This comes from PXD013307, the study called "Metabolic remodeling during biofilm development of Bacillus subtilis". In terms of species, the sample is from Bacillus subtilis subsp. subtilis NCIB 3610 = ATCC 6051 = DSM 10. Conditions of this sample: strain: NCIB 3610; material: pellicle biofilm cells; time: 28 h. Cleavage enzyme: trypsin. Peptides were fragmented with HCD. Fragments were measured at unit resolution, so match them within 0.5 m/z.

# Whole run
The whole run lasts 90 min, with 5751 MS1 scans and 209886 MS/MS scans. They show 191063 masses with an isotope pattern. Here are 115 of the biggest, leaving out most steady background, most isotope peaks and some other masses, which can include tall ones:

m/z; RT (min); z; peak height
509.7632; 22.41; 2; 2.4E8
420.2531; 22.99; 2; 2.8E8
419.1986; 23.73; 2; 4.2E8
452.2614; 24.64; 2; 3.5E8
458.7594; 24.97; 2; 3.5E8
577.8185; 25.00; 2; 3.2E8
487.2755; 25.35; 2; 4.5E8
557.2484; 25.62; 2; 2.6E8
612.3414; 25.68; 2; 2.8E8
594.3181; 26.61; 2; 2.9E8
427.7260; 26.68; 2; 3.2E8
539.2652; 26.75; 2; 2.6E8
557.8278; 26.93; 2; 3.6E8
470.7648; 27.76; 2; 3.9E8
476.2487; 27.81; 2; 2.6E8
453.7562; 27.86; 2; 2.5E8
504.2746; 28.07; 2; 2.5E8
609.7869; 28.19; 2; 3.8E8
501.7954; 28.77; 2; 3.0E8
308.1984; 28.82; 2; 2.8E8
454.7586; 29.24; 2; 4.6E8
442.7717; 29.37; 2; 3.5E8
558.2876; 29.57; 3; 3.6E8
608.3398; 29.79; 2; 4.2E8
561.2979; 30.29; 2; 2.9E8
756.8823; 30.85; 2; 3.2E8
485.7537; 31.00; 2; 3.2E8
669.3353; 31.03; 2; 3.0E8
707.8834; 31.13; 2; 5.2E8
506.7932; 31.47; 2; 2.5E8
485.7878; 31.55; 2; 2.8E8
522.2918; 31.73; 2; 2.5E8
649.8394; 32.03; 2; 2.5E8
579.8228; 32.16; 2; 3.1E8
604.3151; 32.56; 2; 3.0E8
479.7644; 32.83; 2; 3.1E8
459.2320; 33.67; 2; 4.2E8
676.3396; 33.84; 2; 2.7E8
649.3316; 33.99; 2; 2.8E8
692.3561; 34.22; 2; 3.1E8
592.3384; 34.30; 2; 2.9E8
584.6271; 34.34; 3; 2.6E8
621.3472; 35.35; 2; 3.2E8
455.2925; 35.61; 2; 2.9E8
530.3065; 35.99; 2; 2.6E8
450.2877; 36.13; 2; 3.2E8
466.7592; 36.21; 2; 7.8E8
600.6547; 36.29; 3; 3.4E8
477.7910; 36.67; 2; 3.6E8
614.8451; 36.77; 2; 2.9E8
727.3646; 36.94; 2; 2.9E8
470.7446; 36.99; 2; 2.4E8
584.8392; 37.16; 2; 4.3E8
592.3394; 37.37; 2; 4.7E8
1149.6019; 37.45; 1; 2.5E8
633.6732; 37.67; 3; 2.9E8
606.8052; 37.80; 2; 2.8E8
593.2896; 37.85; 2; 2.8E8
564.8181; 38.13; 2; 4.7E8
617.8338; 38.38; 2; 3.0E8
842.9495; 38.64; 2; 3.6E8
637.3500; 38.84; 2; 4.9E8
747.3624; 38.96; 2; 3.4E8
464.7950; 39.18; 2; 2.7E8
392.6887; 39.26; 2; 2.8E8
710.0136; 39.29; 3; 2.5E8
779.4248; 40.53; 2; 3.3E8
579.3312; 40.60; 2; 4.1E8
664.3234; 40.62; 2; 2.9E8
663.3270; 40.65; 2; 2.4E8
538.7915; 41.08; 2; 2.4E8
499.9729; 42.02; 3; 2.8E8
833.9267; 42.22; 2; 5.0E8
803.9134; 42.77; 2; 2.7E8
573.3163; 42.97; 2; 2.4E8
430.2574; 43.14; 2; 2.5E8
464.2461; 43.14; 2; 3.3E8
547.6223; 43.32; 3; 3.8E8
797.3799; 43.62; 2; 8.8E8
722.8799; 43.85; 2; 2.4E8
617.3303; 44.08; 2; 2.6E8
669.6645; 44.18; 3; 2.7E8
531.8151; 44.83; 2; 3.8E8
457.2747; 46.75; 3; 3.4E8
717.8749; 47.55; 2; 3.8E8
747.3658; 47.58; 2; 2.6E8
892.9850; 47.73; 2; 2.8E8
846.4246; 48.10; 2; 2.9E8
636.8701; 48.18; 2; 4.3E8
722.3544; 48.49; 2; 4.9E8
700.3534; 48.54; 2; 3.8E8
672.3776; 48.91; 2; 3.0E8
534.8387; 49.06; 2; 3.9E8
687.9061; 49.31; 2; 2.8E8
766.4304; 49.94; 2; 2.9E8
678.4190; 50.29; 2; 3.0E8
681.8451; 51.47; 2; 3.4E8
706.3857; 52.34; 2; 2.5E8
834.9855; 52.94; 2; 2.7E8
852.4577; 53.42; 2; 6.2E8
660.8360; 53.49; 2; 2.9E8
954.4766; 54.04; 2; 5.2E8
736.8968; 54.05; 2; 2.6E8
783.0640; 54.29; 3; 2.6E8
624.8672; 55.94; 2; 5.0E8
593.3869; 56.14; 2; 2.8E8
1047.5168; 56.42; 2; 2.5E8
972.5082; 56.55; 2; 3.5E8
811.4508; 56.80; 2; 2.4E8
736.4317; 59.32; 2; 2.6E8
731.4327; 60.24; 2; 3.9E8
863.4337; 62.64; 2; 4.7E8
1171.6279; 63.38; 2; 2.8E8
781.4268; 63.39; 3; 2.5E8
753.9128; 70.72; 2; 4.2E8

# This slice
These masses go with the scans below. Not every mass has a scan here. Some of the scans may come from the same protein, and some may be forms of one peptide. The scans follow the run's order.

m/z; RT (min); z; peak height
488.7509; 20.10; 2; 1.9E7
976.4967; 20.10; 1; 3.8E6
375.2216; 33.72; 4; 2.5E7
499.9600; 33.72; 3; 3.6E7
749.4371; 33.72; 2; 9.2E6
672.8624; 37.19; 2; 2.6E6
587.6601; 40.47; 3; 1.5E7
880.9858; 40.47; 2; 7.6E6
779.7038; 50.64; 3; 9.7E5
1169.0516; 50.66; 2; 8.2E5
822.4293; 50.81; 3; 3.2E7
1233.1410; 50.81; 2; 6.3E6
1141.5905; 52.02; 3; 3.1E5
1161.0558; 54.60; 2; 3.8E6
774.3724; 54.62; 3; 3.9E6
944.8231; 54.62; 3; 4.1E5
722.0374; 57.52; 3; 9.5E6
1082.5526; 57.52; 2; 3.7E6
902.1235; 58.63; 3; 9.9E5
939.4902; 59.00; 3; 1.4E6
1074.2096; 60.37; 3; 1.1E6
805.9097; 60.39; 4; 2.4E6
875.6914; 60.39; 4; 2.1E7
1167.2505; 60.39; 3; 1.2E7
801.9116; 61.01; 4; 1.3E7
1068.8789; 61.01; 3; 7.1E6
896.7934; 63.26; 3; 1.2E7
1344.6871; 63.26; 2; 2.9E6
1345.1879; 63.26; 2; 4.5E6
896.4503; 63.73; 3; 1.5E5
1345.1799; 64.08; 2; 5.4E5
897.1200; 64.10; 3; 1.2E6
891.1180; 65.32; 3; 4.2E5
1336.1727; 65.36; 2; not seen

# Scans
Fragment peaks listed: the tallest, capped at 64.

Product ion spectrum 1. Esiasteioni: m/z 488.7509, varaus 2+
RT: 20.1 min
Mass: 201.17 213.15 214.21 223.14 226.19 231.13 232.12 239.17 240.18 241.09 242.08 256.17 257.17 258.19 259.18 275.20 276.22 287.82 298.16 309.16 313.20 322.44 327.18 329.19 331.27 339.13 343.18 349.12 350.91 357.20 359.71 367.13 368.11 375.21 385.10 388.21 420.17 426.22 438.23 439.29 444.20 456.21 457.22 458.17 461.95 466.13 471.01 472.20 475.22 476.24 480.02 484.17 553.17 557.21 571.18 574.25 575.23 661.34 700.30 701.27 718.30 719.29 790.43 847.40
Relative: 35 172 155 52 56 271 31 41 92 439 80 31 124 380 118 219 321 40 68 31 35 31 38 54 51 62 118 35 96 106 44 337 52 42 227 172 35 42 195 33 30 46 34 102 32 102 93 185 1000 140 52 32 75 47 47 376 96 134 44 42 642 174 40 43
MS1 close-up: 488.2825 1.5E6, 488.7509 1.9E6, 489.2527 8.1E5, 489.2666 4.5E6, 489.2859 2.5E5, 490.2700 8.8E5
Best hit: EEGSVSLQK
Probability: 99%
Next best: none close
Source protein: Bifunctional purine biosynthesis protein PurH (purH, P12048)
Assignments: y4 (475.22) | y7 (718.30) | b2-H2O (241.09) | y5 (574.25) | a2 (231.13) | b4-H2O (385.10) | y2 (275.20) | y7 iso1 (719.29) | y3 (388.21) | y4 iso1 (476.24) | y6 (661.34) | y2-H2O (257.17) | y4-NH3 (458.17) | y5 iso1 (575.23) | b3-H2O (298.16) | y5-NH3 (557.21) | b6-H2O (571.18) | y7-H2O (700.30) | y8 (847.40) | b5-H2O (484.17)

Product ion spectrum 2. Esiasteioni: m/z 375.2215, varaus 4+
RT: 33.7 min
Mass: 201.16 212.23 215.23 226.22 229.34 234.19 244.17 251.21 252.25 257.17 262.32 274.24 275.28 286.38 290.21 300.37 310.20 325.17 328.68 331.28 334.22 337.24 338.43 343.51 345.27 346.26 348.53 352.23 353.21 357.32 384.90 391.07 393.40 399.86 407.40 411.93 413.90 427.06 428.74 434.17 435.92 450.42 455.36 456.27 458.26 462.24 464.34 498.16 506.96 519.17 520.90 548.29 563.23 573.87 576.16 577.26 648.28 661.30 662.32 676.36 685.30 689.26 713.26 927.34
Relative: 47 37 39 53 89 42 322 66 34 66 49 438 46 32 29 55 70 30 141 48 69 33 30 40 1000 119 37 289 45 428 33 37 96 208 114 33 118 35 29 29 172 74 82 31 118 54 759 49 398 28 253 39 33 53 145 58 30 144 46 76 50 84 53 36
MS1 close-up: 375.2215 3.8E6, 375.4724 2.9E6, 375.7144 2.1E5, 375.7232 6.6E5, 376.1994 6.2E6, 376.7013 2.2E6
Best hit: TLHPNIHGGLLAVR
Probability: 99%
Next best: none close
Source protein: Bifunctional purine biosynthesis protein PurH (purH, P12048)
Assignments: y3 (345.27) | b9++ (464.34) | y2 (274.24) | b3 (352.23) | b10++ (520.90) | b8++ (435.92) | y4 (458.26) | b7++ (407.40) | b9-H2O++ (455.36) | b6 (676.36) | y2-NH3 (257.17) | y11++ (573.87) | b3 iso1 (353.21) | b2 (215.23) | y8++ (411.93) | b5 (563.23)

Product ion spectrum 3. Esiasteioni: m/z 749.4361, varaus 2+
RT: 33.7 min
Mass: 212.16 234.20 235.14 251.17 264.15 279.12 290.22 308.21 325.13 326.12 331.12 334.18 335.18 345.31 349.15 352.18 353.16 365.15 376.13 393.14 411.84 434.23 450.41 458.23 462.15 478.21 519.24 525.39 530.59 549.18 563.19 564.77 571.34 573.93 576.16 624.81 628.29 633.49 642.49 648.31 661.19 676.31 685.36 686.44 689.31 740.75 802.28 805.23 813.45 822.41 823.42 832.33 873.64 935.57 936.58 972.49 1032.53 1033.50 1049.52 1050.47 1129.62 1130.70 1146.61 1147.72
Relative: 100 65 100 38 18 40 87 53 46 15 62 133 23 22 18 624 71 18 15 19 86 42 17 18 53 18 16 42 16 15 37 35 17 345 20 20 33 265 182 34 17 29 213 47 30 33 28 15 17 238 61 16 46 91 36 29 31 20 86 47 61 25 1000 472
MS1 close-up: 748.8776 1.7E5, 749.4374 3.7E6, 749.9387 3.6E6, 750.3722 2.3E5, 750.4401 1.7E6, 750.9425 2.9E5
Same neutral mass as scan 2, in a different charge state and at about the same time. Shared peaks include that scan's b3, b5, b6, y3, y4, y8++ and y11++.
Best hit: TLHPNIHGGLLAVR
Probability: 99%
Next best: none close
Source protein: Bifunctional purine biosynthesis protein PurH (purH, P12048)
Assignments: y11 (1146.61) | b3 (352.18) | y11 iso1 (1147.72) | y11++ (573.93) | y8 (822.41) | y7 (685.36) | y12++ (642.49) | b3-H2O (334.18) | y9 (935.57) | y8++ (411.84) | y10 (1049.52) | b3 iso1 (353.16) | y11-NH3 (1129.62) | y8 iso1 (823.42) | y10 iso1 (1050.47) | y7 iso1 (686.44) | y10++ (525.39) | b5 (563.19) | y9 iso1 (936.58) | a6 (648.31) | y6 (628.29) | y10-NH3 (1032.53) | b6 (676.31) | y11-NH3 iso1 (1130.70) | y3 (345.31) | y10-NH3 iso1 (1033.50) | y4 (458.23) | y5 (571.34)

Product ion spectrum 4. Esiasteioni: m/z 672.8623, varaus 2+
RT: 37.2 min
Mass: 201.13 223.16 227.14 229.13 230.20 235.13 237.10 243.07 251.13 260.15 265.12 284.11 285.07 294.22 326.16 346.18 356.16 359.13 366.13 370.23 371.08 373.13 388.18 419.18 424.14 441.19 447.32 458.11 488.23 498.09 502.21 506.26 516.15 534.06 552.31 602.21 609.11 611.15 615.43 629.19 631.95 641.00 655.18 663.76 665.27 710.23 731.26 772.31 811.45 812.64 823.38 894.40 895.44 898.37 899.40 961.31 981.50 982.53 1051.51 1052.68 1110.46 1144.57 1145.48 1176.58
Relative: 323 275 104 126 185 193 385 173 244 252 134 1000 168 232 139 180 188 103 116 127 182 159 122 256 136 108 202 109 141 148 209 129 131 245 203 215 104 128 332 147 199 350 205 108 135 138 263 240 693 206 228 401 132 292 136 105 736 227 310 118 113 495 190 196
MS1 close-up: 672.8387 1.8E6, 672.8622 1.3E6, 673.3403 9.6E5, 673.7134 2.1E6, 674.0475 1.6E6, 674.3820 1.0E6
Best hit: PADYSPVLNQIK
Probability: 99%
Next best: none close
Source protein: Bifunctional purine biosynthesis protein PurH (purH, P12048)
Assignments: b3 (284.11) | y7 (811.45) | y5 (615.43) | y8 (898.37) | a4 (419.18) | y2 (260.15) | b5 (534.06) | y4 (502.21) | y7 iso1 (812.64) | y10 (1176.58) | y8 iso1 (899.40) | b5-H2O (516.15) | a5 (506.26) | y3-H2O (370.23) | y3 (388.18) | precursor-H2O++ (663.76)

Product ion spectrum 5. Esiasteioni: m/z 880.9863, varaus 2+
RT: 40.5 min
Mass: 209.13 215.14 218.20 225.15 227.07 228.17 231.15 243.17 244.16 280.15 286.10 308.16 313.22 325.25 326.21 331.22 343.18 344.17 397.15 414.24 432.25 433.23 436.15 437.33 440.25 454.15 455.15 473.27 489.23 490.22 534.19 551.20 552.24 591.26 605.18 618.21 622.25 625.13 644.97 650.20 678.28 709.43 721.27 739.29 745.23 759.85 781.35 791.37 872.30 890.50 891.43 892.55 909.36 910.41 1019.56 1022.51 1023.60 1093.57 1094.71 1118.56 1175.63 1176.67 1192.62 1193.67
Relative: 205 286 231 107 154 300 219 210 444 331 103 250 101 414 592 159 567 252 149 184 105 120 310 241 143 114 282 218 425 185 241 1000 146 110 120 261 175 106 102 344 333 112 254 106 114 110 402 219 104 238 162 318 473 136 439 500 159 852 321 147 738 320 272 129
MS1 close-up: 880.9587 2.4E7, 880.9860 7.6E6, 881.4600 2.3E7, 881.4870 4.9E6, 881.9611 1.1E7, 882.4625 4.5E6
Best hit: ELTELGVEVISTGGTKK
Probability: 99%
Next best: none close
Source protein: Bifunctional purine biosynthesis protein PurH (purH, P12048)
Assignments: y12 (1175.63) | b3-H2O (326.21) | y10 (1019.56) | y7 (678.28) | y12 iso1 (1176.67) | a2 (215.14) | b4-H2O (455.15) | y9 (890.50) | y8 (791.37) | b4 (473.27) | b2 (243.17) | y9 iso1 (891.43) | y11 (1118.56) | y4 (433.23) | y14++ (709.43) | y6 (591.26) | y15++ (759.85) | b2-H2O (225.15) | y13++ (644.97)

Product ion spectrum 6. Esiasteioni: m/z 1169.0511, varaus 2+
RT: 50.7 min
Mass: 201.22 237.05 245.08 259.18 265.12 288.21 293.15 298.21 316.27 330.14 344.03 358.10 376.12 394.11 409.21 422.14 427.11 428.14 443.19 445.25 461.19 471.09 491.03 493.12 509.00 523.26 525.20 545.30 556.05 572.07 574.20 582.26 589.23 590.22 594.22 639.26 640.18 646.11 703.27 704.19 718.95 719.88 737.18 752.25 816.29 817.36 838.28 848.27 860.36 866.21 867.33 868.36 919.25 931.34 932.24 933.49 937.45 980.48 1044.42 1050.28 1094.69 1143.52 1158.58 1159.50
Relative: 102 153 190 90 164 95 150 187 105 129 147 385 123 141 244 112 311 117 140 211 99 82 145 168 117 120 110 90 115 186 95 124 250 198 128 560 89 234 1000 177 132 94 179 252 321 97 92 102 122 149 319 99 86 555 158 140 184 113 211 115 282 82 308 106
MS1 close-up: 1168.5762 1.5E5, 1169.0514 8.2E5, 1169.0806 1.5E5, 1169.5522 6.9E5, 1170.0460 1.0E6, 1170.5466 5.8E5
Best hit: EDVTYEEAIENIDIGGPGM(ox)LR
Probability: 98%
Next best: none close
Source protein: Bifunctional purine biosynthesis protein PurH (purH, P12048)
Assignments: y7 (703.27) | y9 (931.34) | y8 (816.29) | b4-H2O (427.11) | y11 (1158.58) | y5 (589.23) | y6 (646.11) | y10 (1044.42) | b4 (445.25) | b2 (245.08) | b8 (937.45) | b6 (737.18) | y7 iso1 (704.19) | y9 iso1 (932.24) | b7 (866.21) | b3 (344.03) | b4-H2O iso1 (428.14) | b9 (1050.28) | y11 iso1 (1159.50) | b7-H2O (848.27) | y8 iso1 (817.36) | y2 (288.21) | a7 (838.28) | b8-H2O (919.25)

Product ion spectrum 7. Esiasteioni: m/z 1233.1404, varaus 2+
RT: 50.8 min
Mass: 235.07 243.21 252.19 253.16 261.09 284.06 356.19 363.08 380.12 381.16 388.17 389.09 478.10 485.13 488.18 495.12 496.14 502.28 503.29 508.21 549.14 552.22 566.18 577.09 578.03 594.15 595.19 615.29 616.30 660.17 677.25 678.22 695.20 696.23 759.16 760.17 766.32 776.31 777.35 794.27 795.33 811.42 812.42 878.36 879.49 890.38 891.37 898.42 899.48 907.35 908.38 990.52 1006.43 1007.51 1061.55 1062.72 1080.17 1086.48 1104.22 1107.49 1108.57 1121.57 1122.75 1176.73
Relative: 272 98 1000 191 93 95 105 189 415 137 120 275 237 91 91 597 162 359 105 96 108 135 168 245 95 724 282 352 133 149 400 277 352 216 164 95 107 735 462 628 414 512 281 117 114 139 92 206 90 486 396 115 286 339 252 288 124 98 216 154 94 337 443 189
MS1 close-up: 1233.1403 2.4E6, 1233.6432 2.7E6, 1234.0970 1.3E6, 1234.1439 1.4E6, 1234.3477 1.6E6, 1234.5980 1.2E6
Relative to scan 4, this peptide measures about 1120.56 Da heavier. Recurring here: scan 4's y3, y4, y5, y7 and y8.
Best hit: NHQDVTVIVDPADYSPVLNQIK
Probability: 99%
Next best: none close
Source protein: Bifunctional purine biosynthesis protein PurH (purH, P12048)
Assignments: b2 (252.19) | b7-H2O (776.31) | b5 (594.15) | b7 (794.27) | b4 (495.12) | y7 (811.42) | b8 (907.35) | b7-H2O iso1 (777.35) | b3 (380.12) | b7 iso1 (795.33) | b6-H2O (677.25) | y4 (502.28) | b6 (695.20) | y5 (615.29) | b10 (1121.57) | b9 (1006.43) | b5 iso1 (595.19) | y7 iso1 (812.42) | b2-NH3 (235.07) | y9 (1061.55) | b5-NH3 (577.09) | b4-NH3 (478.10) | y8 (898.42) | b3-NH3 (363.08) | a5 (566.18) | b4 iso1 (496.14) | y20++ (1107.49) | b8-NH3 (890.38) | b3 iso1 (381.16) | y5 iso1 (616.30) | y3 (388.17) | a7 (766.32) | y4 iso1 (503.29) | b5-NH3 iso1 (578.03) | b8-NH3 iso1 (891.37) | y8 iso1 (899.48)

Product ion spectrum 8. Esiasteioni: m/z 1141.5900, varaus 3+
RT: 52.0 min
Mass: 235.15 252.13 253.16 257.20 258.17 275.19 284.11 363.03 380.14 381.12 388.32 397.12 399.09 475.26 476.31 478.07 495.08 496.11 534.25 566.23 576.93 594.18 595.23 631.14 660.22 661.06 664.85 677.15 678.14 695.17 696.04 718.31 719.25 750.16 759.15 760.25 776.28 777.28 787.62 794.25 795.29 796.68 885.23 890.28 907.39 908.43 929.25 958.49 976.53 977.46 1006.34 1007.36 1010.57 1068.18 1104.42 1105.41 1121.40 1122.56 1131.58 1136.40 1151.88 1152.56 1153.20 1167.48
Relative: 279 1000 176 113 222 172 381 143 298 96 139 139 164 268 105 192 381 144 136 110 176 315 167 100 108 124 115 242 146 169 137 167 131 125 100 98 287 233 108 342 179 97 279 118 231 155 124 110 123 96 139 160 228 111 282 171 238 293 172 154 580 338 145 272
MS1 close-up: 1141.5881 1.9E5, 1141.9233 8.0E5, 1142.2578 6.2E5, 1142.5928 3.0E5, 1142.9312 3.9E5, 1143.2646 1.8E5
Against scan 7, this peptide measures about 957.48 Da heavier. Shared peaks include scan 7's b2, b3, b4, b5, b6, b7, b8 and b10.
Best hit: NHQDVTVIVDPADYSPVLNQIKEEGSVSLQK
Probability: 99%
Next best: none close
Source protein: Bifunctional purine biosynthesis protein PurH (purH, P12048)
Assignments: b2 (252.13) | y21++ (1151.88) | b4 (495.08) | b7 (794.25) | b5 (594.18) | b3 (380.14) | b7-H2O (776.28) | y10 or b10-NH3 (1104.42) | y16++ (885.23) | y4 (475.26) | b10 (1121.40) | b8 (907.39) | b4-NH3 (478.07) | b7 iso1 (795.29) | y2 (275.19) | b6 (695.17) | y7 (718.31) | b8 iso1 (908.43) | b4 iso1 (496.11) | b3-NH3 (363.03) | y3 (388.32) | y9 (976.53) | a5 (566.23) | y4 iso1 (476.31) | y9 iso1 (977.46) | b3 iso1 (381.12)

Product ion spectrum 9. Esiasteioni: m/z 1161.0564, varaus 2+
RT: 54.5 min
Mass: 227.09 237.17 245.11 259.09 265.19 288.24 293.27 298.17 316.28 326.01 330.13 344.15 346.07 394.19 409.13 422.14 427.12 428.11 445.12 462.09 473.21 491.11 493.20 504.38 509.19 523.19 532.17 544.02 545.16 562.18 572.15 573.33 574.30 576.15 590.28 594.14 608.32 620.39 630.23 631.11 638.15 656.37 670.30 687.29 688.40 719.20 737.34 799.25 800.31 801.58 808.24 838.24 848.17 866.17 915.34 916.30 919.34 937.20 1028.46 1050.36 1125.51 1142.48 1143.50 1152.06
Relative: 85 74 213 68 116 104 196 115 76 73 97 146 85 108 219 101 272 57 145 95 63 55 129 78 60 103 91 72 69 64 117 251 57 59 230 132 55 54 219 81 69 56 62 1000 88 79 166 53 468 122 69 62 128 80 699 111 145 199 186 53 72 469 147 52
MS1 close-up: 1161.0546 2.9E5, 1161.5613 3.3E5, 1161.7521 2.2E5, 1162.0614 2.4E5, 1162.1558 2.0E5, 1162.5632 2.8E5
Against scan 6, this peptide measures about 15.99 Da lighter. The peaks in common include scan 6's b2, b3, b4, b6, b7, b8, b9 and y2. Shifted by that mass: that scan's y5 to 573.33, y6 to 630.23, y7 to 687.29, y8 to 800.31, y9 to 915.34.
Best hit: EDVTYEEAIENIDIGGPGMLR
Probability: 99%
Next best: none close
Source protein: Bifunctional purine biosynthesis protein PurH (purH, P12048)
Assignments: y7 (687.29) | y9 (915.34) | y11 (1142.48) | y8 (800.31) | b4-H2O (427.12) | y5 (573.33) | b5-H2O (590.28) | y6 (630.23) | b2 (245.11) | b8 (937.20) | y10 (1028.46) | b6 (737.34) | y11 iso1 (1143.50) | b3 (344.15) | b4 (445.12) | b8-H2O (919.34) | b7-H2O (848.17) | y9 iso1 (916.30) | y2 (288.24) | y7 iso1 (688.40) | b2-H2O (227.09) | y6 iso1 (631.11) | b7 (866.17) | b6-H2O (719.20) | b3-H2O (326.01) | y11-NH3 (1125.51) | a7 (838.24) | y7-NH3 (670.30) | y5 iso1 (574.30) | b4-H2O iso1 (428.11) | b5 (608.32) | b9 (1050.36) | precursor-H2O++ (1152.06)

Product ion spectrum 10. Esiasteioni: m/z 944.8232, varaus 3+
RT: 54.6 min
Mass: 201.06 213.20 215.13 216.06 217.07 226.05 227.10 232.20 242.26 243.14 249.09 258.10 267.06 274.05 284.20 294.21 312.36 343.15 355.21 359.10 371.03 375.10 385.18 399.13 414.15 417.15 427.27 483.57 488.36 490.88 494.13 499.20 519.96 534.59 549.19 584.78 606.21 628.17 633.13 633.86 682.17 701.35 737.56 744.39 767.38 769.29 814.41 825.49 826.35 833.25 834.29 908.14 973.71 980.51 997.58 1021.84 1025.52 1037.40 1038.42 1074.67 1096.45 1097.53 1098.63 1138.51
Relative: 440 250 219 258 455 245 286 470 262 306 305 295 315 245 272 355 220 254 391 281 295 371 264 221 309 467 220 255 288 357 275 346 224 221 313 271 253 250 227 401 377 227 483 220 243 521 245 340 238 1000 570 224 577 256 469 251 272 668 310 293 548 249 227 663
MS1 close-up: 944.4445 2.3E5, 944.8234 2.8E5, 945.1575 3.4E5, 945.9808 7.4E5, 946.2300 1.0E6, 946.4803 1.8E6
Best hit: KLLQENGVDVIGISEVTGFPEIM(ox)DGR
Probability: 99%
Next best: none close
Source protein: Bifunctional purine biosynthesis protein PurH (purH, P12048)
Assignments: y7 (833.25) | y9 (1037.40) | y10 (1138.51) | y7 iso1 (834.29) | b10 (1096.45) | y2 (232.20) | b9 (997.58) | y7++ (417.15) | b12++ (633.86) | b3 (355.21) | y8++ (490.88) | b9++ (499.20) | y9 iso1 (1038.42) | y4 (494.13) | y19++ (1025.52) | b2 or b4++ (242.26) | y8 or b9-NH3 (980.51) | b10 iso1 (1097.53) | y2-NH3 (215.13)

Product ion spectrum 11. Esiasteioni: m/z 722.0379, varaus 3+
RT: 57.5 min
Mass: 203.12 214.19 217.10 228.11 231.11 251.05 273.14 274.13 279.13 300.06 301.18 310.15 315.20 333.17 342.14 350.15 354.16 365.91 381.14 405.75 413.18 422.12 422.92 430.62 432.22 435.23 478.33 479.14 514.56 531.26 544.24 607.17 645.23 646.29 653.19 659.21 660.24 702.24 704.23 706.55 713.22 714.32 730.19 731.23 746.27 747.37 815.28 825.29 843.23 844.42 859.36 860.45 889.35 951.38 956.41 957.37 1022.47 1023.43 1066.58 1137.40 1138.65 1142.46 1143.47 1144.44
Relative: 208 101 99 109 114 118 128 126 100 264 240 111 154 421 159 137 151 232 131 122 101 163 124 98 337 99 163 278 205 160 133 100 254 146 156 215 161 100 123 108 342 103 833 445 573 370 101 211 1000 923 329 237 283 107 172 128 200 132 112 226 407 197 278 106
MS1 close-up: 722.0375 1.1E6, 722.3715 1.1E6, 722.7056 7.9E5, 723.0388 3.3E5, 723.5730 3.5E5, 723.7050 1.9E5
Best hit: HTAAYDALIADYLTNVVGEK
Probability: 99%
Next best: none close
Source protein: Bifunctional purine biosynthesis protein PurH (purH, P12048)
Assignments: b8 (843.23) | b7 (730.19) | y7 (746.27) | b7 iso1 (731.23) | y3 (333.17) | y4 (432.22) | y8 (859.36) | y6 (645.23) | y10 (1137.40) | b6 (659.21) | b8-H2O (825.29) | y9 (1022.47) | b11 (1142.46) | b9 (956.41) | b8++ (422.12) | y5 (531.26) | b12++ (653.19) | b5 (544.24) | y9 iso1 (1023.43) | b4 (381.14) | b9 iso1 (957.37) | b3 (310.15) | a8 (815.28) | a7 (702.24)

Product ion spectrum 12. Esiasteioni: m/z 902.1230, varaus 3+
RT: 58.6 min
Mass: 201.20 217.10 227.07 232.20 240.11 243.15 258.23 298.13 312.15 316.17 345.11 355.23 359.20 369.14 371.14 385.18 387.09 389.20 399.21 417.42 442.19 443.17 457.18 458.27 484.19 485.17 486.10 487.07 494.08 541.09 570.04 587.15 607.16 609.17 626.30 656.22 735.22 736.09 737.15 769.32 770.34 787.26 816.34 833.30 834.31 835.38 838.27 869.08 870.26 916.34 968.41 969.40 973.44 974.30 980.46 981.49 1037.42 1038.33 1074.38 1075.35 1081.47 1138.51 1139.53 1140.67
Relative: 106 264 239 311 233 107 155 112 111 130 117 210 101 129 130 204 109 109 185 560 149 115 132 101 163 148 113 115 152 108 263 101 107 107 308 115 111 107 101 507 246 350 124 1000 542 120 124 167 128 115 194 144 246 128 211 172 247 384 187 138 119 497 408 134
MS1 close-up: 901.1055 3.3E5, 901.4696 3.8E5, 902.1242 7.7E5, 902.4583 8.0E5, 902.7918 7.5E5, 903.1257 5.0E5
Relative to scan 10, the neutral mass is about 128.10 Da lighter. The peaks in common include that scan's y2, y4, y7, y7++ and y9. Moved by the same mass: that scan's b3 to 227.07 (b2 here), b10 to 968.41 (b9 here).
Best hit: LLQENGVDVIGISEVTGFPEIM(ox)DGR
Probability: 99%
Next best: none close
Source protein: Bifunctional purine biosynthesis protein PurH (purH, P12048)
Assignments: y7 (833.30) | y7++ (417.42) | y7 iso1 (834.31) | b11 or y10 (1138.51) | y2 (232.20) | b12++ (626.30) | y9 (1037.42) | b2 (227.07) | y8 (980.46) | b3 (355.23) | b9 (968.41) | y16++ (869.08) | b4 (484.19) | y4 (494.08) | b9 iso1 (969.40) | y7-NH3 (816.34) | b10 (1081.47) | y5 (607.16)

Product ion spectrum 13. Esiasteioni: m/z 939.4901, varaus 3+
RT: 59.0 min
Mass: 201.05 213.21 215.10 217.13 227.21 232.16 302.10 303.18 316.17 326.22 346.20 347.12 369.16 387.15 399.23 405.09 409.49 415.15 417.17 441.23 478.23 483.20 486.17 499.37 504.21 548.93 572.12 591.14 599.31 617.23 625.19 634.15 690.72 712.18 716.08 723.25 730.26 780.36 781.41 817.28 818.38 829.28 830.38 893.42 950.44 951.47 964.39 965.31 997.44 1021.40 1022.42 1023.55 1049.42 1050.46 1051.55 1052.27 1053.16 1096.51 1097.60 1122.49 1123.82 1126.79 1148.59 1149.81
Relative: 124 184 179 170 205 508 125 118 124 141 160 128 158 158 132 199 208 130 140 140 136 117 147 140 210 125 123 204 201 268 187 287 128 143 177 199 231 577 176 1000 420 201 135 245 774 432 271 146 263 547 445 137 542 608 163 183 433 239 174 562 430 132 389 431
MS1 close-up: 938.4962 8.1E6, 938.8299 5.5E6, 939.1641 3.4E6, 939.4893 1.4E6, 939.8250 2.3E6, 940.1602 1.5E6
Against scan 10, the neutral mass is about 16.00 Da lighter. Shared peaks include scan 10's b9, b9++, b10 and y2. Shifted by that mass: scan 10's y4 to 478.23, y7 to 817.28, y9 to 1021.40, y10 to 1122.49.
Best hit: KLLQENGVDVIGISEVTGFPEIMDGR
Probability: 99%
Next best: none close
Source protein: Bifunctional purine biosynthesis protein PurH (purH, P12048)
Assignments: y7 (817.28) | y10 (1122.49) | y9 (1021.40) | b20++ (1049.42) | y2 (232.16) | y9 iso1 (1022.42) | y7 iso1 (818.38) | y8 (964.39) | b9 (997.44) | b10 (1096.51) | y5 (591.14) | b10 iso1 (1097.60) | y8 iso1 (965.31) | b9++ (499.37) | y4 (478.23) | y3 (347.12) | b10++ (548.93) | b4 (483.20)

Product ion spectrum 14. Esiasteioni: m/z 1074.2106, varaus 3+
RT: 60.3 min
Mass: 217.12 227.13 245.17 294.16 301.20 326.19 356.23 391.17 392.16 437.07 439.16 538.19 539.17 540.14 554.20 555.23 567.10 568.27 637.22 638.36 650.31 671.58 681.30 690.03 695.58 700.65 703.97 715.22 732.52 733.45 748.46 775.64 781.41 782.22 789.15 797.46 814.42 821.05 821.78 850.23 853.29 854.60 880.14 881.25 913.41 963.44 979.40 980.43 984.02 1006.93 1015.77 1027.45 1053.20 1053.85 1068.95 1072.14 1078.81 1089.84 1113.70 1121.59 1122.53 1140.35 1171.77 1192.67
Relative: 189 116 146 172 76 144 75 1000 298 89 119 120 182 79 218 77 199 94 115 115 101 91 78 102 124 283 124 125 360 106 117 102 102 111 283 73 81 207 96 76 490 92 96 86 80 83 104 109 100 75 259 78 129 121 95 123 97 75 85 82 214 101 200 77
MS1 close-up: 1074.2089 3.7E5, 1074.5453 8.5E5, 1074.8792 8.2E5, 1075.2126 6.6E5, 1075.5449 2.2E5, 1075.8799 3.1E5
Best hit: GNEEHM(ox)AQINEHGIQPIDLVVVNLYPFK
Probability: 99%
Next best: none close
Source protein: Bifunctional purine biosynthesis protein PurH (purH, P12048)
Assignments: y3 (391.17) | b15++ (853.29) | b13++ or y19+++ (732.52) | y3 iso1 (392.16) | b14++ (789.15) | b18++ (1015.77) | y4 (554.20) | b5 (567.10) | y2 (294.16) | b19+++ (715.22) | b12++ (703.97) | b19++ (1072.14) | y8 (979.40) | y6 (781.41) | b10 (1140.35) | y5-NH3 (650.31) | y9 (1078.81) | b5 iso1 (568.27) | b20++ (1121.59) | b8 (913.41) | y4 iso1 (555.23) | b3 (301.20)

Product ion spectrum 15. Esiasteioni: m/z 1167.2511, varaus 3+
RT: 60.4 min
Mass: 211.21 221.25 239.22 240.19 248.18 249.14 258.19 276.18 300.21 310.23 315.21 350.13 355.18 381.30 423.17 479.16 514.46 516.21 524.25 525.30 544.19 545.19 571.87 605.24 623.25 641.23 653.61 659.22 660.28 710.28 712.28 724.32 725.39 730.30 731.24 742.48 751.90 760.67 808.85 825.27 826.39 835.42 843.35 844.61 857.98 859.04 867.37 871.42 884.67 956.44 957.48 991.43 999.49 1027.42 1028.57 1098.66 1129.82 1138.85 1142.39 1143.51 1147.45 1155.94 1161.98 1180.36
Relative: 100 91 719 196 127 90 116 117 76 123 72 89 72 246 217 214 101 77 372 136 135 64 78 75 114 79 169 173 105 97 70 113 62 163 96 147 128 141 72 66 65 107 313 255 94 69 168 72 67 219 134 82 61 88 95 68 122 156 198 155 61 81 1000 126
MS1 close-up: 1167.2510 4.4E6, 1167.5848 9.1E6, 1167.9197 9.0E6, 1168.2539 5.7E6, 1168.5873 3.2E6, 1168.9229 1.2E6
Compared with scan 11, this peptide measures about 1335.64 Da heavier. Shared peaks include that scan's b3, b5, b6, b7, b8, b9 and b11.
Best hit: HTAAYDALIADYLTNVVGEKEPEQFTVTFEK
Probability: 99%
Next best: none close
Source protein: Bifunctional purine biosynthesis protein PurH (purH, P12048)
Assignments: b2 (239.22) | y4 (524.25) | b8 (843.35) | b9 (956.44) | y3 (423.17) | b9++ (479.16) | b11 (1142.39) | b6 (659.22) | b16++ (867.37) | b7 (730.30) | b11 iso1 (1143.51) | y4 iso1 (525.30) | b5 (544.19) | b9 iso1 (957.48) | b3 (310.23) | y2 (276.18) | y2-H2O (258.19) | y5 (623.25) | y6 (724.32) | b10++ (514.46) | b7 iso1 (731.24) | b16-H2O++ (857.98) | b10 (1027.42) | y17++ (991.43) | b6-H2O (641.23) | b11++ (571.87) | a5 (516.21) | y5-H2O (605.24) | y7 (871.42) | b7-H2O (712.28) | y15++ (884.67) | b5 iso1 (545.19) | y6 iso1 (725.39) | y8 (999.49)

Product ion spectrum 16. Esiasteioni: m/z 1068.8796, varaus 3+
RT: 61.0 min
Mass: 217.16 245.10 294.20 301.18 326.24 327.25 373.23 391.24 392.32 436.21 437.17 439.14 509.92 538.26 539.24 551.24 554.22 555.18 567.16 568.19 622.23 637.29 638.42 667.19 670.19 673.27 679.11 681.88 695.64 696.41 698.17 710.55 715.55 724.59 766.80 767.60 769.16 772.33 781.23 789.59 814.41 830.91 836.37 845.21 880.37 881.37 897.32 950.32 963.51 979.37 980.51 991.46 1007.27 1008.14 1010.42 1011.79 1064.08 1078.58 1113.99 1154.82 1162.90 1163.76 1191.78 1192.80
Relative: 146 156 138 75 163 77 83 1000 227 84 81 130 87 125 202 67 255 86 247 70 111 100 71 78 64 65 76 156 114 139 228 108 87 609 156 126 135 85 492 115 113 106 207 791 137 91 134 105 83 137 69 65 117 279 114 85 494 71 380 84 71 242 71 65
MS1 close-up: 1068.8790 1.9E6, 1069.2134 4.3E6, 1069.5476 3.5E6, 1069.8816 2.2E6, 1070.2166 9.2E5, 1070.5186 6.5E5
Compared with scan 14, the neutral mass is about 15.99 Da lighter. Shared peaks include scan 14's b3, b5, y2, y3, y4, y6, y8 and y9. Moved by the same mass, divided by the ion's charge: that scan's b8 to 897.32, b12++ to 695.64, b15++ to 845.21, b19++ to 1064.08, b20++ to 1113.99.
Best hit: GNEEHMAQINEHGIQPIDLVVVNLYPFK
Probability: 99%
Next best: none close
Source protein: Bifunctional purine biosynthesis protein PurH (purH, P12048)
Assignments: y3 (391.24) | b15++ (845.21) | b13++ (724.59) | b19++ (1064.08) | y6 (781.23) | b20++ (1113.99) | y4 (554.22) | b5 (567.16) | b6 (698.17) | y3 iso1 (392.32) | y2 (294.20) | y7 (880.37) | y8 (979.37) | b7 (769.16) | b8 (897.32) | b18++ (1007.27) | b12++ (695.64) | b9 (1010.42) | y12++ (710.55) | b17++ (950.32) | y7 iso1 (881.37) | y4 iso1 (555.18) | y20++ (1154.82) | y3-H2O (373.23) | y5 (667.19) | b3 (301.18) | b21++ (1162.90) | y10 (1191.78) | y9 (1078.58) | b5 iso1 (568.19) | y8 iso1 (980.51) | y10 iso1 (1192.80) | a6 (670.19)

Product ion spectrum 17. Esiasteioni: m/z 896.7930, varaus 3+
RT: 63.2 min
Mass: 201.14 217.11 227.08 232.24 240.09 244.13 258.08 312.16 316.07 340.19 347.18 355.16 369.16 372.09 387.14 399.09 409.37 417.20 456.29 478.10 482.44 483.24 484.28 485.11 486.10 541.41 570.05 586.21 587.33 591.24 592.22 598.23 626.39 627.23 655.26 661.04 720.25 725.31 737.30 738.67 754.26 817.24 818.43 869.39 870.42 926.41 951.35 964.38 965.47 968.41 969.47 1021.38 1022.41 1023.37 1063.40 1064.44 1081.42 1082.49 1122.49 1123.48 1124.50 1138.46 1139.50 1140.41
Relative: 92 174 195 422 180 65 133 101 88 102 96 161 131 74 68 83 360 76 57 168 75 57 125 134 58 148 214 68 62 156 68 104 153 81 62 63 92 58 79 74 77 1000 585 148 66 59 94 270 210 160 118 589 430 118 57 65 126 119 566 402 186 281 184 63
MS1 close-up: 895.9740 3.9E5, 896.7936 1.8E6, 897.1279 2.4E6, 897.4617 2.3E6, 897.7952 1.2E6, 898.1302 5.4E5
Compared with scan 12, the neutral mass is about 15.99 Da lighter. Shared peaks include scan 12's b2, b3, b4, b9, b10, b12++ and y2. Shifted by that mass, divided by the ion's charge: that scan's y4 to 478.10, y5 to 591.24, y7 to 817.24, y7++ to 409.37, y8 to 964.38.
Best hit: LLQENGVDVIGISEVTGFPEIMDGR
Probability: 99%
Next best: none close
Source protein: Bifunctional purine biosynthesis protein PurH (purH, P12048)
Assignments: y7 (817.24) | y9 (1021.38) | y7 iso1 (818.43) | y10 (1122.49) | y9 iso1 (1022.41) | y2 (232.24) | y10 iso1 (1123.48) | y7++ (409.37) | b11 (1138.46) | y8 (964.38) | y8 iso1 (965.47) | b2 (227.08) | b11 iso1 (1139.50) | y4 (478.10) | b3 (355.16) | b9 (968.41) | y5 (591.24) | b12++ (626.39) | b8 (869.39) | b10++ (541.41) | b10 (1081.42) | b4 (484.28) | b9 iso1 (969.47) | b5 (598.23) | y3 (347.18) | b9-NH3 (951.35) | y6 (720.25) | b7-NH3 (737.30) | b7 (754.26) | y5 iso1 (592.22) | b8 iso1 (870.42) | b10-NH3 (1064.44) | b6 (655.26) | b14-H2O++ (725.31) | a4 (456.29) | b10-H2O (1063.40)

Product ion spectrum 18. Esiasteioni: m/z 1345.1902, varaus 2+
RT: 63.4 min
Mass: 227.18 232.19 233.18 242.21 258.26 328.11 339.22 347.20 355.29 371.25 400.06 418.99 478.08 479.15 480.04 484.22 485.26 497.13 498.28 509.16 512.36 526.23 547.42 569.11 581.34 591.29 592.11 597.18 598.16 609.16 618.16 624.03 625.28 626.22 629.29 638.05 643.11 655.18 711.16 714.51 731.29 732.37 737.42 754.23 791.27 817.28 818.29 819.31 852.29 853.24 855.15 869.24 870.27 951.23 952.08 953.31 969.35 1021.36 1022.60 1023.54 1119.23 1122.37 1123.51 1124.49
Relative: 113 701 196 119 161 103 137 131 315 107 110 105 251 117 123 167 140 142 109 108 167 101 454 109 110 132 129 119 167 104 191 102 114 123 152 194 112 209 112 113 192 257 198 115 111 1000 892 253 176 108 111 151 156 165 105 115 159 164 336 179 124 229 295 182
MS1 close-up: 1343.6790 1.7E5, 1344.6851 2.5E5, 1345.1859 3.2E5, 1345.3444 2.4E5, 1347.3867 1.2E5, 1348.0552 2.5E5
Best hit: LLQENGVDVIGISEVTGFPEIMDGR isolated at M+1
Probability: 80%
Next best: LLQENGVN(deam)VIGISEVTGFPEIMDGR isolated at M+1, 5%
Source protein: Bifunctional purine biosynthesis protein PurH (purH, P12048), if the peptide is right
Assignments (first sequence): y7 (817.28) | y2 (232.19) | b3 (355.29) | y4 (478.08) | y10 (1122.37) | b6 (655.18) | b7-NH3 (737.42) | b8-NH3 (852.29) | b4 (484.22) | b5 (598.16) | b9-NH3 (951.23) | y9 (1021.36) | b8 (869.24) | y5 (591.29) | y3 (347.20) | b7 (754.23) | b2 (227.18) | b8-NH3 iso1 (853.24) | b9-NH3 iso1 (952.08)

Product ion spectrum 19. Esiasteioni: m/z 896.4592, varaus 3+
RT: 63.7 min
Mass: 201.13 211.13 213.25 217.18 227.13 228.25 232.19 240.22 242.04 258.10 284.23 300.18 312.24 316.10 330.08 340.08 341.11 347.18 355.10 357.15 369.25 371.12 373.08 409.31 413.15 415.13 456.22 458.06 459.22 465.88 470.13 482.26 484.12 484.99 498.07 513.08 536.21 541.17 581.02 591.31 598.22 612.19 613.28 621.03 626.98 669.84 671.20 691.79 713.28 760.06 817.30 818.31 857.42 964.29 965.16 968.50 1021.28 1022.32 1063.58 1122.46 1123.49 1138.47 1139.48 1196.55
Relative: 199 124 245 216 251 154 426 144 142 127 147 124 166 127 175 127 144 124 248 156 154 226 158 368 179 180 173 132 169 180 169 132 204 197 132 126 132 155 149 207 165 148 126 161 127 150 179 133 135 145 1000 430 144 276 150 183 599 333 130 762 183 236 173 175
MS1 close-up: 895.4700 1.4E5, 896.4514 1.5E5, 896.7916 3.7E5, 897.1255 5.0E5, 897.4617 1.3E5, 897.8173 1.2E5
Best hit: LLQENGVNVIGISEVTGFPEIMDGR
Probability: 90%
Next best: none close
Source protein: a variant or close relative of Bifunctional purine biosynthesis protein PurH (purH, P12048)
Assignments: y7 (817.30) | y10 (1122.46) | y9 (1021.28) | y7 iso1 (818.31) | y2 (232.19) | y7++ (409.31) | y9 iso1 (1022.32) | y8 (964.29) | b2 (227.13) | b3 (355.10) | y5 (591.31) | b4 (484.12) | y10 iso1 (1123.49) | y3-NH3 (330.08) | b5 (598.22) | y8 iso1 (965.16) | b10-NH3 (1063.58) | y3 (347.18)

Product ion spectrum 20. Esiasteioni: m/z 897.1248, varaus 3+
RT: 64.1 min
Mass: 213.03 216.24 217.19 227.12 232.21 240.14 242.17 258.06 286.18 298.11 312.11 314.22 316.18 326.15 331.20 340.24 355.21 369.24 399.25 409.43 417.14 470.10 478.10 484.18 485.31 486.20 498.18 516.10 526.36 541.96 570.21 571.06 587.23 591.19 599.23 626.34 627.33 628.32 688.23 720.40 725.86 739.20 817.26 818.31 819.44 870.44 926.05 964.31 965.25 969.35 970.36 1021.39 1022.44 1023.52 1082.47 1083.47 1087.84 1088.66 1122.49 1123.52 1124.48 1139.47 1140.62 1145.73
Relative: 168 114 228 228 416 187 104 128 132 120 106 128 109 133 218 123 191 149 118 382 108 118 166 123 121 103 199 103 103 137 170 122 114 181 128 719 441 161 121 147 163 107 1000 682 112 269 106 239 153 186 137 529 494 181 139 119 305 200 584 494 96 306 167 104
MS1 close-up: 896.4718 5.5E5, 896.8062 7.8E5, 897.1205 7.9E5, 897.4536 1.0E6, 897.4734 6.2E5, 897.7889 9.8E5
Compared with scan 17, this peptide measures about 1.00 Da heavier. Shared peaks include scan 17's y4, y5, y6, y7, y7++, y8, y9 and y10.
Best hit: LLQEN(deam)GVDVIGISEVTGFPEIMDGR
Probability: 85%
Next best: none close
Source protein: Bifunctional purine biosynthesis protein PurH (purH, P12048)
Assignments: y7 (817.26) | y7 iso1 (818.31) | y10 (1122.49) | y9 (1021.39) | y10 iso1 (1123.52) | y2 (232.21) | y7++ (409.43) | b11 (1139.47) | b8 (870.44) | y8 (964.31) | b2 (227.12) | b3 (355.21) | b9 (969.35) | y5 (591.19) | b11 iso1 (1140.62) | y4 (478.10) | b14-H2O++ (725.86) | y8 iso1 (965.25) | y6 (720.40) | b10 (1082.47) | b9 iso1 (970.36) | b5 (599.23) | b4 (484.18) | b10 iso1 (1083.47)

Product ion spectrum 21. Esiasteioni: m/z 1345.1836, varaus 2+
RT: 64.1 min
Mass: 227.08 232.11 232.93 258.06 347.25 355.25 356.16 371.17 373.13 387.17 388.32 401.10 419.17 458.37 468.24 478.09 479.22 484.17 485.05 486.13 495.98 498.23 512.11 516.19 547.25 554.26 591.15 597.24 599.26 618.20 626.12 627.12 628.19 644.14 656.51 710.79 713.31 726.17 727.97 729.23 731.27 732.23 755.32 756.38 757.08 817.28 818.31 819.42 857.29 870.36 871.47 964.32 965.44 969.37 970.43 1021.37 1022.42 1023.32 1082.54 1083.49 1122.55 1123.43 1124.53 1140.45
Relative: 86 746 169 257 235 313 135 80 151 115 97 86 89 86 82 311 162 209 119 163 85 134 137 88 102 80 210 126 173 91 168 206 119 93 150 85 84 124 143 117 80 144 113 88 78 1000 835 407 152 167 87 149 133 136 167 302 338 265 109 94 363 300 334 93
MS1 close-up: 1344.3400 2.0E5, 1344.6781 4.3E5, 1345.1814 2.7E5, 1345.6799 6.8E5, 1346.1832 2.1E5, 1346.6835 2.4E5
The same neutral mass as scan 20, in a different charge state and at about the same time. The peaks in common include that scan's b10, y2, y4, y5, y7, y8, y9 and y10.
Best hit: LLQEN(deam)GVDVIGISEVTGFPEIMDGR
Probability: 80%
Next best: LLQ(deam)ENGVDVIGISEVTGFPEIMDGR, 5%
Localization is not certain.
Source protein: Bifunctional purine biosynthesis protein PurH (purH, P12048)
Assignments (first sequence): y7 (817.28) | y2 (232.11) | y10 (1122.55) | b3 (355.25) | y4 (478.09) | y9 (1021.37) | y10 iso1 (1123.43) | y3 (347.25) | y5 (591.15) | b4 (484.17) | b5 (599.26) | b8 (870.36) | y8 (964.32) | b9 (969.37) | b7 (755.32) | b10 (1082.54) | b10 iso1 (1083.49) | b8 iso1 (871.47) | b2 (227.08)

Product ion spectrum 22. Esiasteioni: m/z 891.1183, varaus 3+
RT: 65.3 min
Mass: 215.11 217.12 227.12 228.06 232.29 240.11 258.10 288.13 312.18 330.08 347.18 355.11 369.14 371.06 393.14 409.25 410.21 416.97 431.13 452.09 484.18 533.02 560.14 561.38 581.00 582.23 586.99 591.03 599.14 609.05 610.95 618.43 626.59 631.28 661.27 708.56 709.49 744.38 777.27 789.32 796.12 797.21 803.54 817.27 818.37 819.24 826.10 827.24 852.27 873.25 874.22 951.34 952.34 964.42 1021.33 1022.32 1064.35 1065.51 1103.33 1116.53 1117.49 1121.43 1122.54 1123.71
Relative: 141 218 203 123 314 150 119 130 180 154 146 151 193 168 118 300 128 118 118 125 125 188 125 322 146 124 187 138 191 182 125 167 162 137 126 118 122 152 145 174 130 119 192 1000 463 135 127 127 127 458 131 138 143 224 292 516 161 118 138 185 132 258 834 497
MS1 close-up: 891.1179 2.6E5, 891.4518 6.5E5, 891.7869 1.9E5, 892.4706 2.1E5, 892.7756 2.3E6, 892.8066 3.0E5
Relative to scan 17, this peptide measures about 17.02 Da lighter. The peaks in common include that scan's b4, y2, y3, y7, y7++, y8, y9 and y10. Shifted by that mass: that scan's b8 to 852.27, b9 to 951.34, b10 to 1064.35, b11 to 1121.43.
Best hit: LLQEN(-nh3)GVDVIGISEVTGFPEIMDGR
Probability: 70%
Next best: none close
Source protein: Bifunctional purine biosynthesis protein PurH (purH, P12048), if the peptide is right
Assignments: y7 (817.27) | y10 (1122.54) | y10 iso1 (1123.71) | y7 iso1 (818.37) | y2 (232.29) | y7++ (409.25) | y9 (1021.33) | b11 (1121.43) | y8 (964.42) | b2 (227.12) | b10 (1064.35) | y3-NH3 (330.08) | b3 (355.11) | y3 (347.18) | y2-NH3 (215.11) | b9 (951.34) | b8 (852.27) | b16++ (826.10) | b13++ (661.27) | b4 (484.18) | b10 iso1 (1065.51)

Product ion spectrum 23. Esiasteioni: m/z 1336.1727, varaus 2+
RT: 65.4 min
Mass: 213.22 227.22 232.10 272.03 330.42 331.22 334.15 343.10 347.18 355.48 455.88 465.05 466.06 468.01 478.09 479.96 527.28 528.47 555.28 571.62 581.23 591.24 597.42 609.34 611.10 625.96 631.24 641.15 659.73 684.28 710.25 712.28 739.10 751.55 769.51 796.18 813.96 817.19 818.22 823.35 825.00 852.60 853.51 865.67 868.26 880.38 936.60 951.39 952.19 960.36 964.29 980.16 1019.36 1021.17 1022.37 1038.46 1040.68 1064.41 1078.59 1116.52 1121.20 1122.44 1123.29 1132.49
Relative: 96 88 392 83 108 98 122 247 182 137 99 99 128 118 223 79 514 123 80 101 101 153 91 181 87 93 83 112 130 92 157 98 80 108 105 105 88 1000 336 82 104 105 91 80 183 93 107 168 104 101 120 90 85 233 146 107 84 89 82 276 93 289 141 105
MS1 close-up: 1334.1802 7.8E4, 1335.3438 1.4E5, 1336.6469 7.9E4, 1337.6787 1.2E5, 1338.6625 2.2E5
Compared with scan 17, this peptide measures about 17.03 Da lighter. Recurring here: scan 17's b2, y2, y3, y4, y5, y7, y8 and y10. Moved by the same mass: that scan's b5 to 581.23, b9 to 951.39, b10 to 1064.41.
Best hit: LLQEN(-nh3)GVDVIGISEVTGFPEIMDGR
Probability: 65%
Next best: none close
Source protein: Bifunctional purine biosynthesis protein PurH (purH, P12048), if the peptide is right
Assignments: y7 (817.19) | y2 (232.10) | y7 iso1 (818.22) | y10 (1122.44) | y4 (478.09) | y3 (347.18) | b9 (951.39) | y5 (591.24) | y10 iso1 (1123.29) | b4-H2O (466.06) | y8 (964.29) | b9 iso1 (952.19) | b5 (581.23) | b10 (1064.41) | b2 (227.22)

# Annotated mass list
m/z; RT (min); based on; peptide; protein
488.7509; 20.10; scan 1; EEGSVSLQK; purH
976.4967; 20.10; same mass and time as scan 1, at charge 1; EEGSVSLQK; purH
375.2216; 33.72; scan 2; TLHPNIHGGLLAVR; purH
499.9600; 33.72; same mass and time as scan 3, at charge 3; TLHPNIHGGLLAVR; purH
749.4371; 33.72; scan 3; TLHPNIHGGLLAVR; purH
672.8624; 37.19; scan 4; PADYSPVLNQIK; purH
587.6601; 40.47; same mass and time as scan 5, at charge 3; ELTELGVEVISTGGTKK; purH
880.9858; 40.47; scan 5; ELTELGVEVISTGGTKK; purH
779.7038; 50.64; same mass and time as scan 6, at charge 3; EDVTYEEAIENIDIGGPGM(ox)LR; purH
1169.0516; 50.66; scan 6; EDVTYEEAIENIDIGGPGM(ox)LR; purH
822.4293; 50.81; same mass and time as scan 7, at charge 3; NHQDVTVIVDPADYSPVLNQIK; purH
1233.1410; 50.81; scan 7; NHQDVTVIVDPADYSPVLNQIK; purH
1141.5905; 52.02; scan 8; NHQDVTVIVDPADYSPVLNQIKEEGSVSLQK; purH
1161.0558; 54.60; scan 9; EDVTYEEAIENIDIGGPGMLR; purH
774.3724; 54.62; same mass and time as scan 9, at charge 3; EDVTYEEAIENIDIGGPGMLR; purH
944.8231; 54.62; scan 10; KLLQENGVDVIGISEVTGFPEIM(ox)DGR; purH
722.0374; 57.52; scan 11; HTAAYDALIADYLTNVVGEK; purH
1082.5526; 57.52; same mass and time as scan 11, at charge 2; HTAAYDALIADYLTNVVGEK; purH
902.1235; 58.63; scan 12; LLQENGVDVIGISEVTGFPEIM(ox)DGR; purH
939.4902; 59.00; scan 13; KLLQENGVDVIGISEVTGFPEIMDGR; purH
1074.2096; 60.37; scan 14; GNEEHM(ox)AQINEHGIQPIDLVVVNLYPFK; purH
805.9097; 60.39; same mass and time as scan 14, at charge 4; GNEEHM(ox)AQINEHGIQPIDLVVVNLYPFK; purH
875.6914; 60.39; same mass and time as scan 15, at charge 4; HTAAYDALIADYLTNVVGEKEPEQFTVTFEK; purH
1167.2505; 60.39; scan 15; HTAAYDALIADYLTNVVGEKEPEQFTVTFEK; purH
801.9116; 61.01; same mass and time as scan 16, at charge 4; GNEEHMAQINEHGIQPIDLVVVNLYPFK; purH
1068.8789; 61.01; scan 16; GNEEHMAQINEHGIQPIDLVVVNLYPFK; purH
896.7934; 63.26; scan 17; LLQENGVDVIGISEVTGFPEIMDGR; purH
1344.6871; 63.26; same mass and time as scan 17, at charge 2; LLQENGVDVIGISEVTGFPEIMDGR; purH
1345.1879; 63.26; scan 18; LLQENGVDVIGISEVTGFPEIMDGR isolated at M+1 (uncertain); purH, if the peptide is right
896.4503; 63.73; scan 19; LLQENGVNVIGISEVTGFPEIMDGR; a variant or close relative of purH
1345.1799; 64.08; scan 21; LLQEN(deam)GVDVIGISEVTGFPEIMDGR (site uncertain); purH
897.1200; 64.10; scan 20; LLQEN(deam)GVDVIGISEVTGFPEIMDGR; purH
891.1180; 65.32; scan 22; LLQEN(-nh3)GVDVIGISEVTGFPEIMDGR (uncertain); purH, if the peptide is right
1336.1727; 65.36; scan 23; LLQEN(-nh3)GVDVIGISEVTGFPEIMDGR (uncertain); purH, if the peptide is right

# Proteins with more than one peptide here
- Scans 1, 2, 3, 4, 5, 6, 7, 8, 9, 10, 11, 12, 13, 14, 15, 16, 17, 19, 20 and 21: 13 peptides of Bifunctional purine biosynthesis protein PurH (purH, P12048) or of its close relatives. Scans 18, 22 and 23 may belong here too.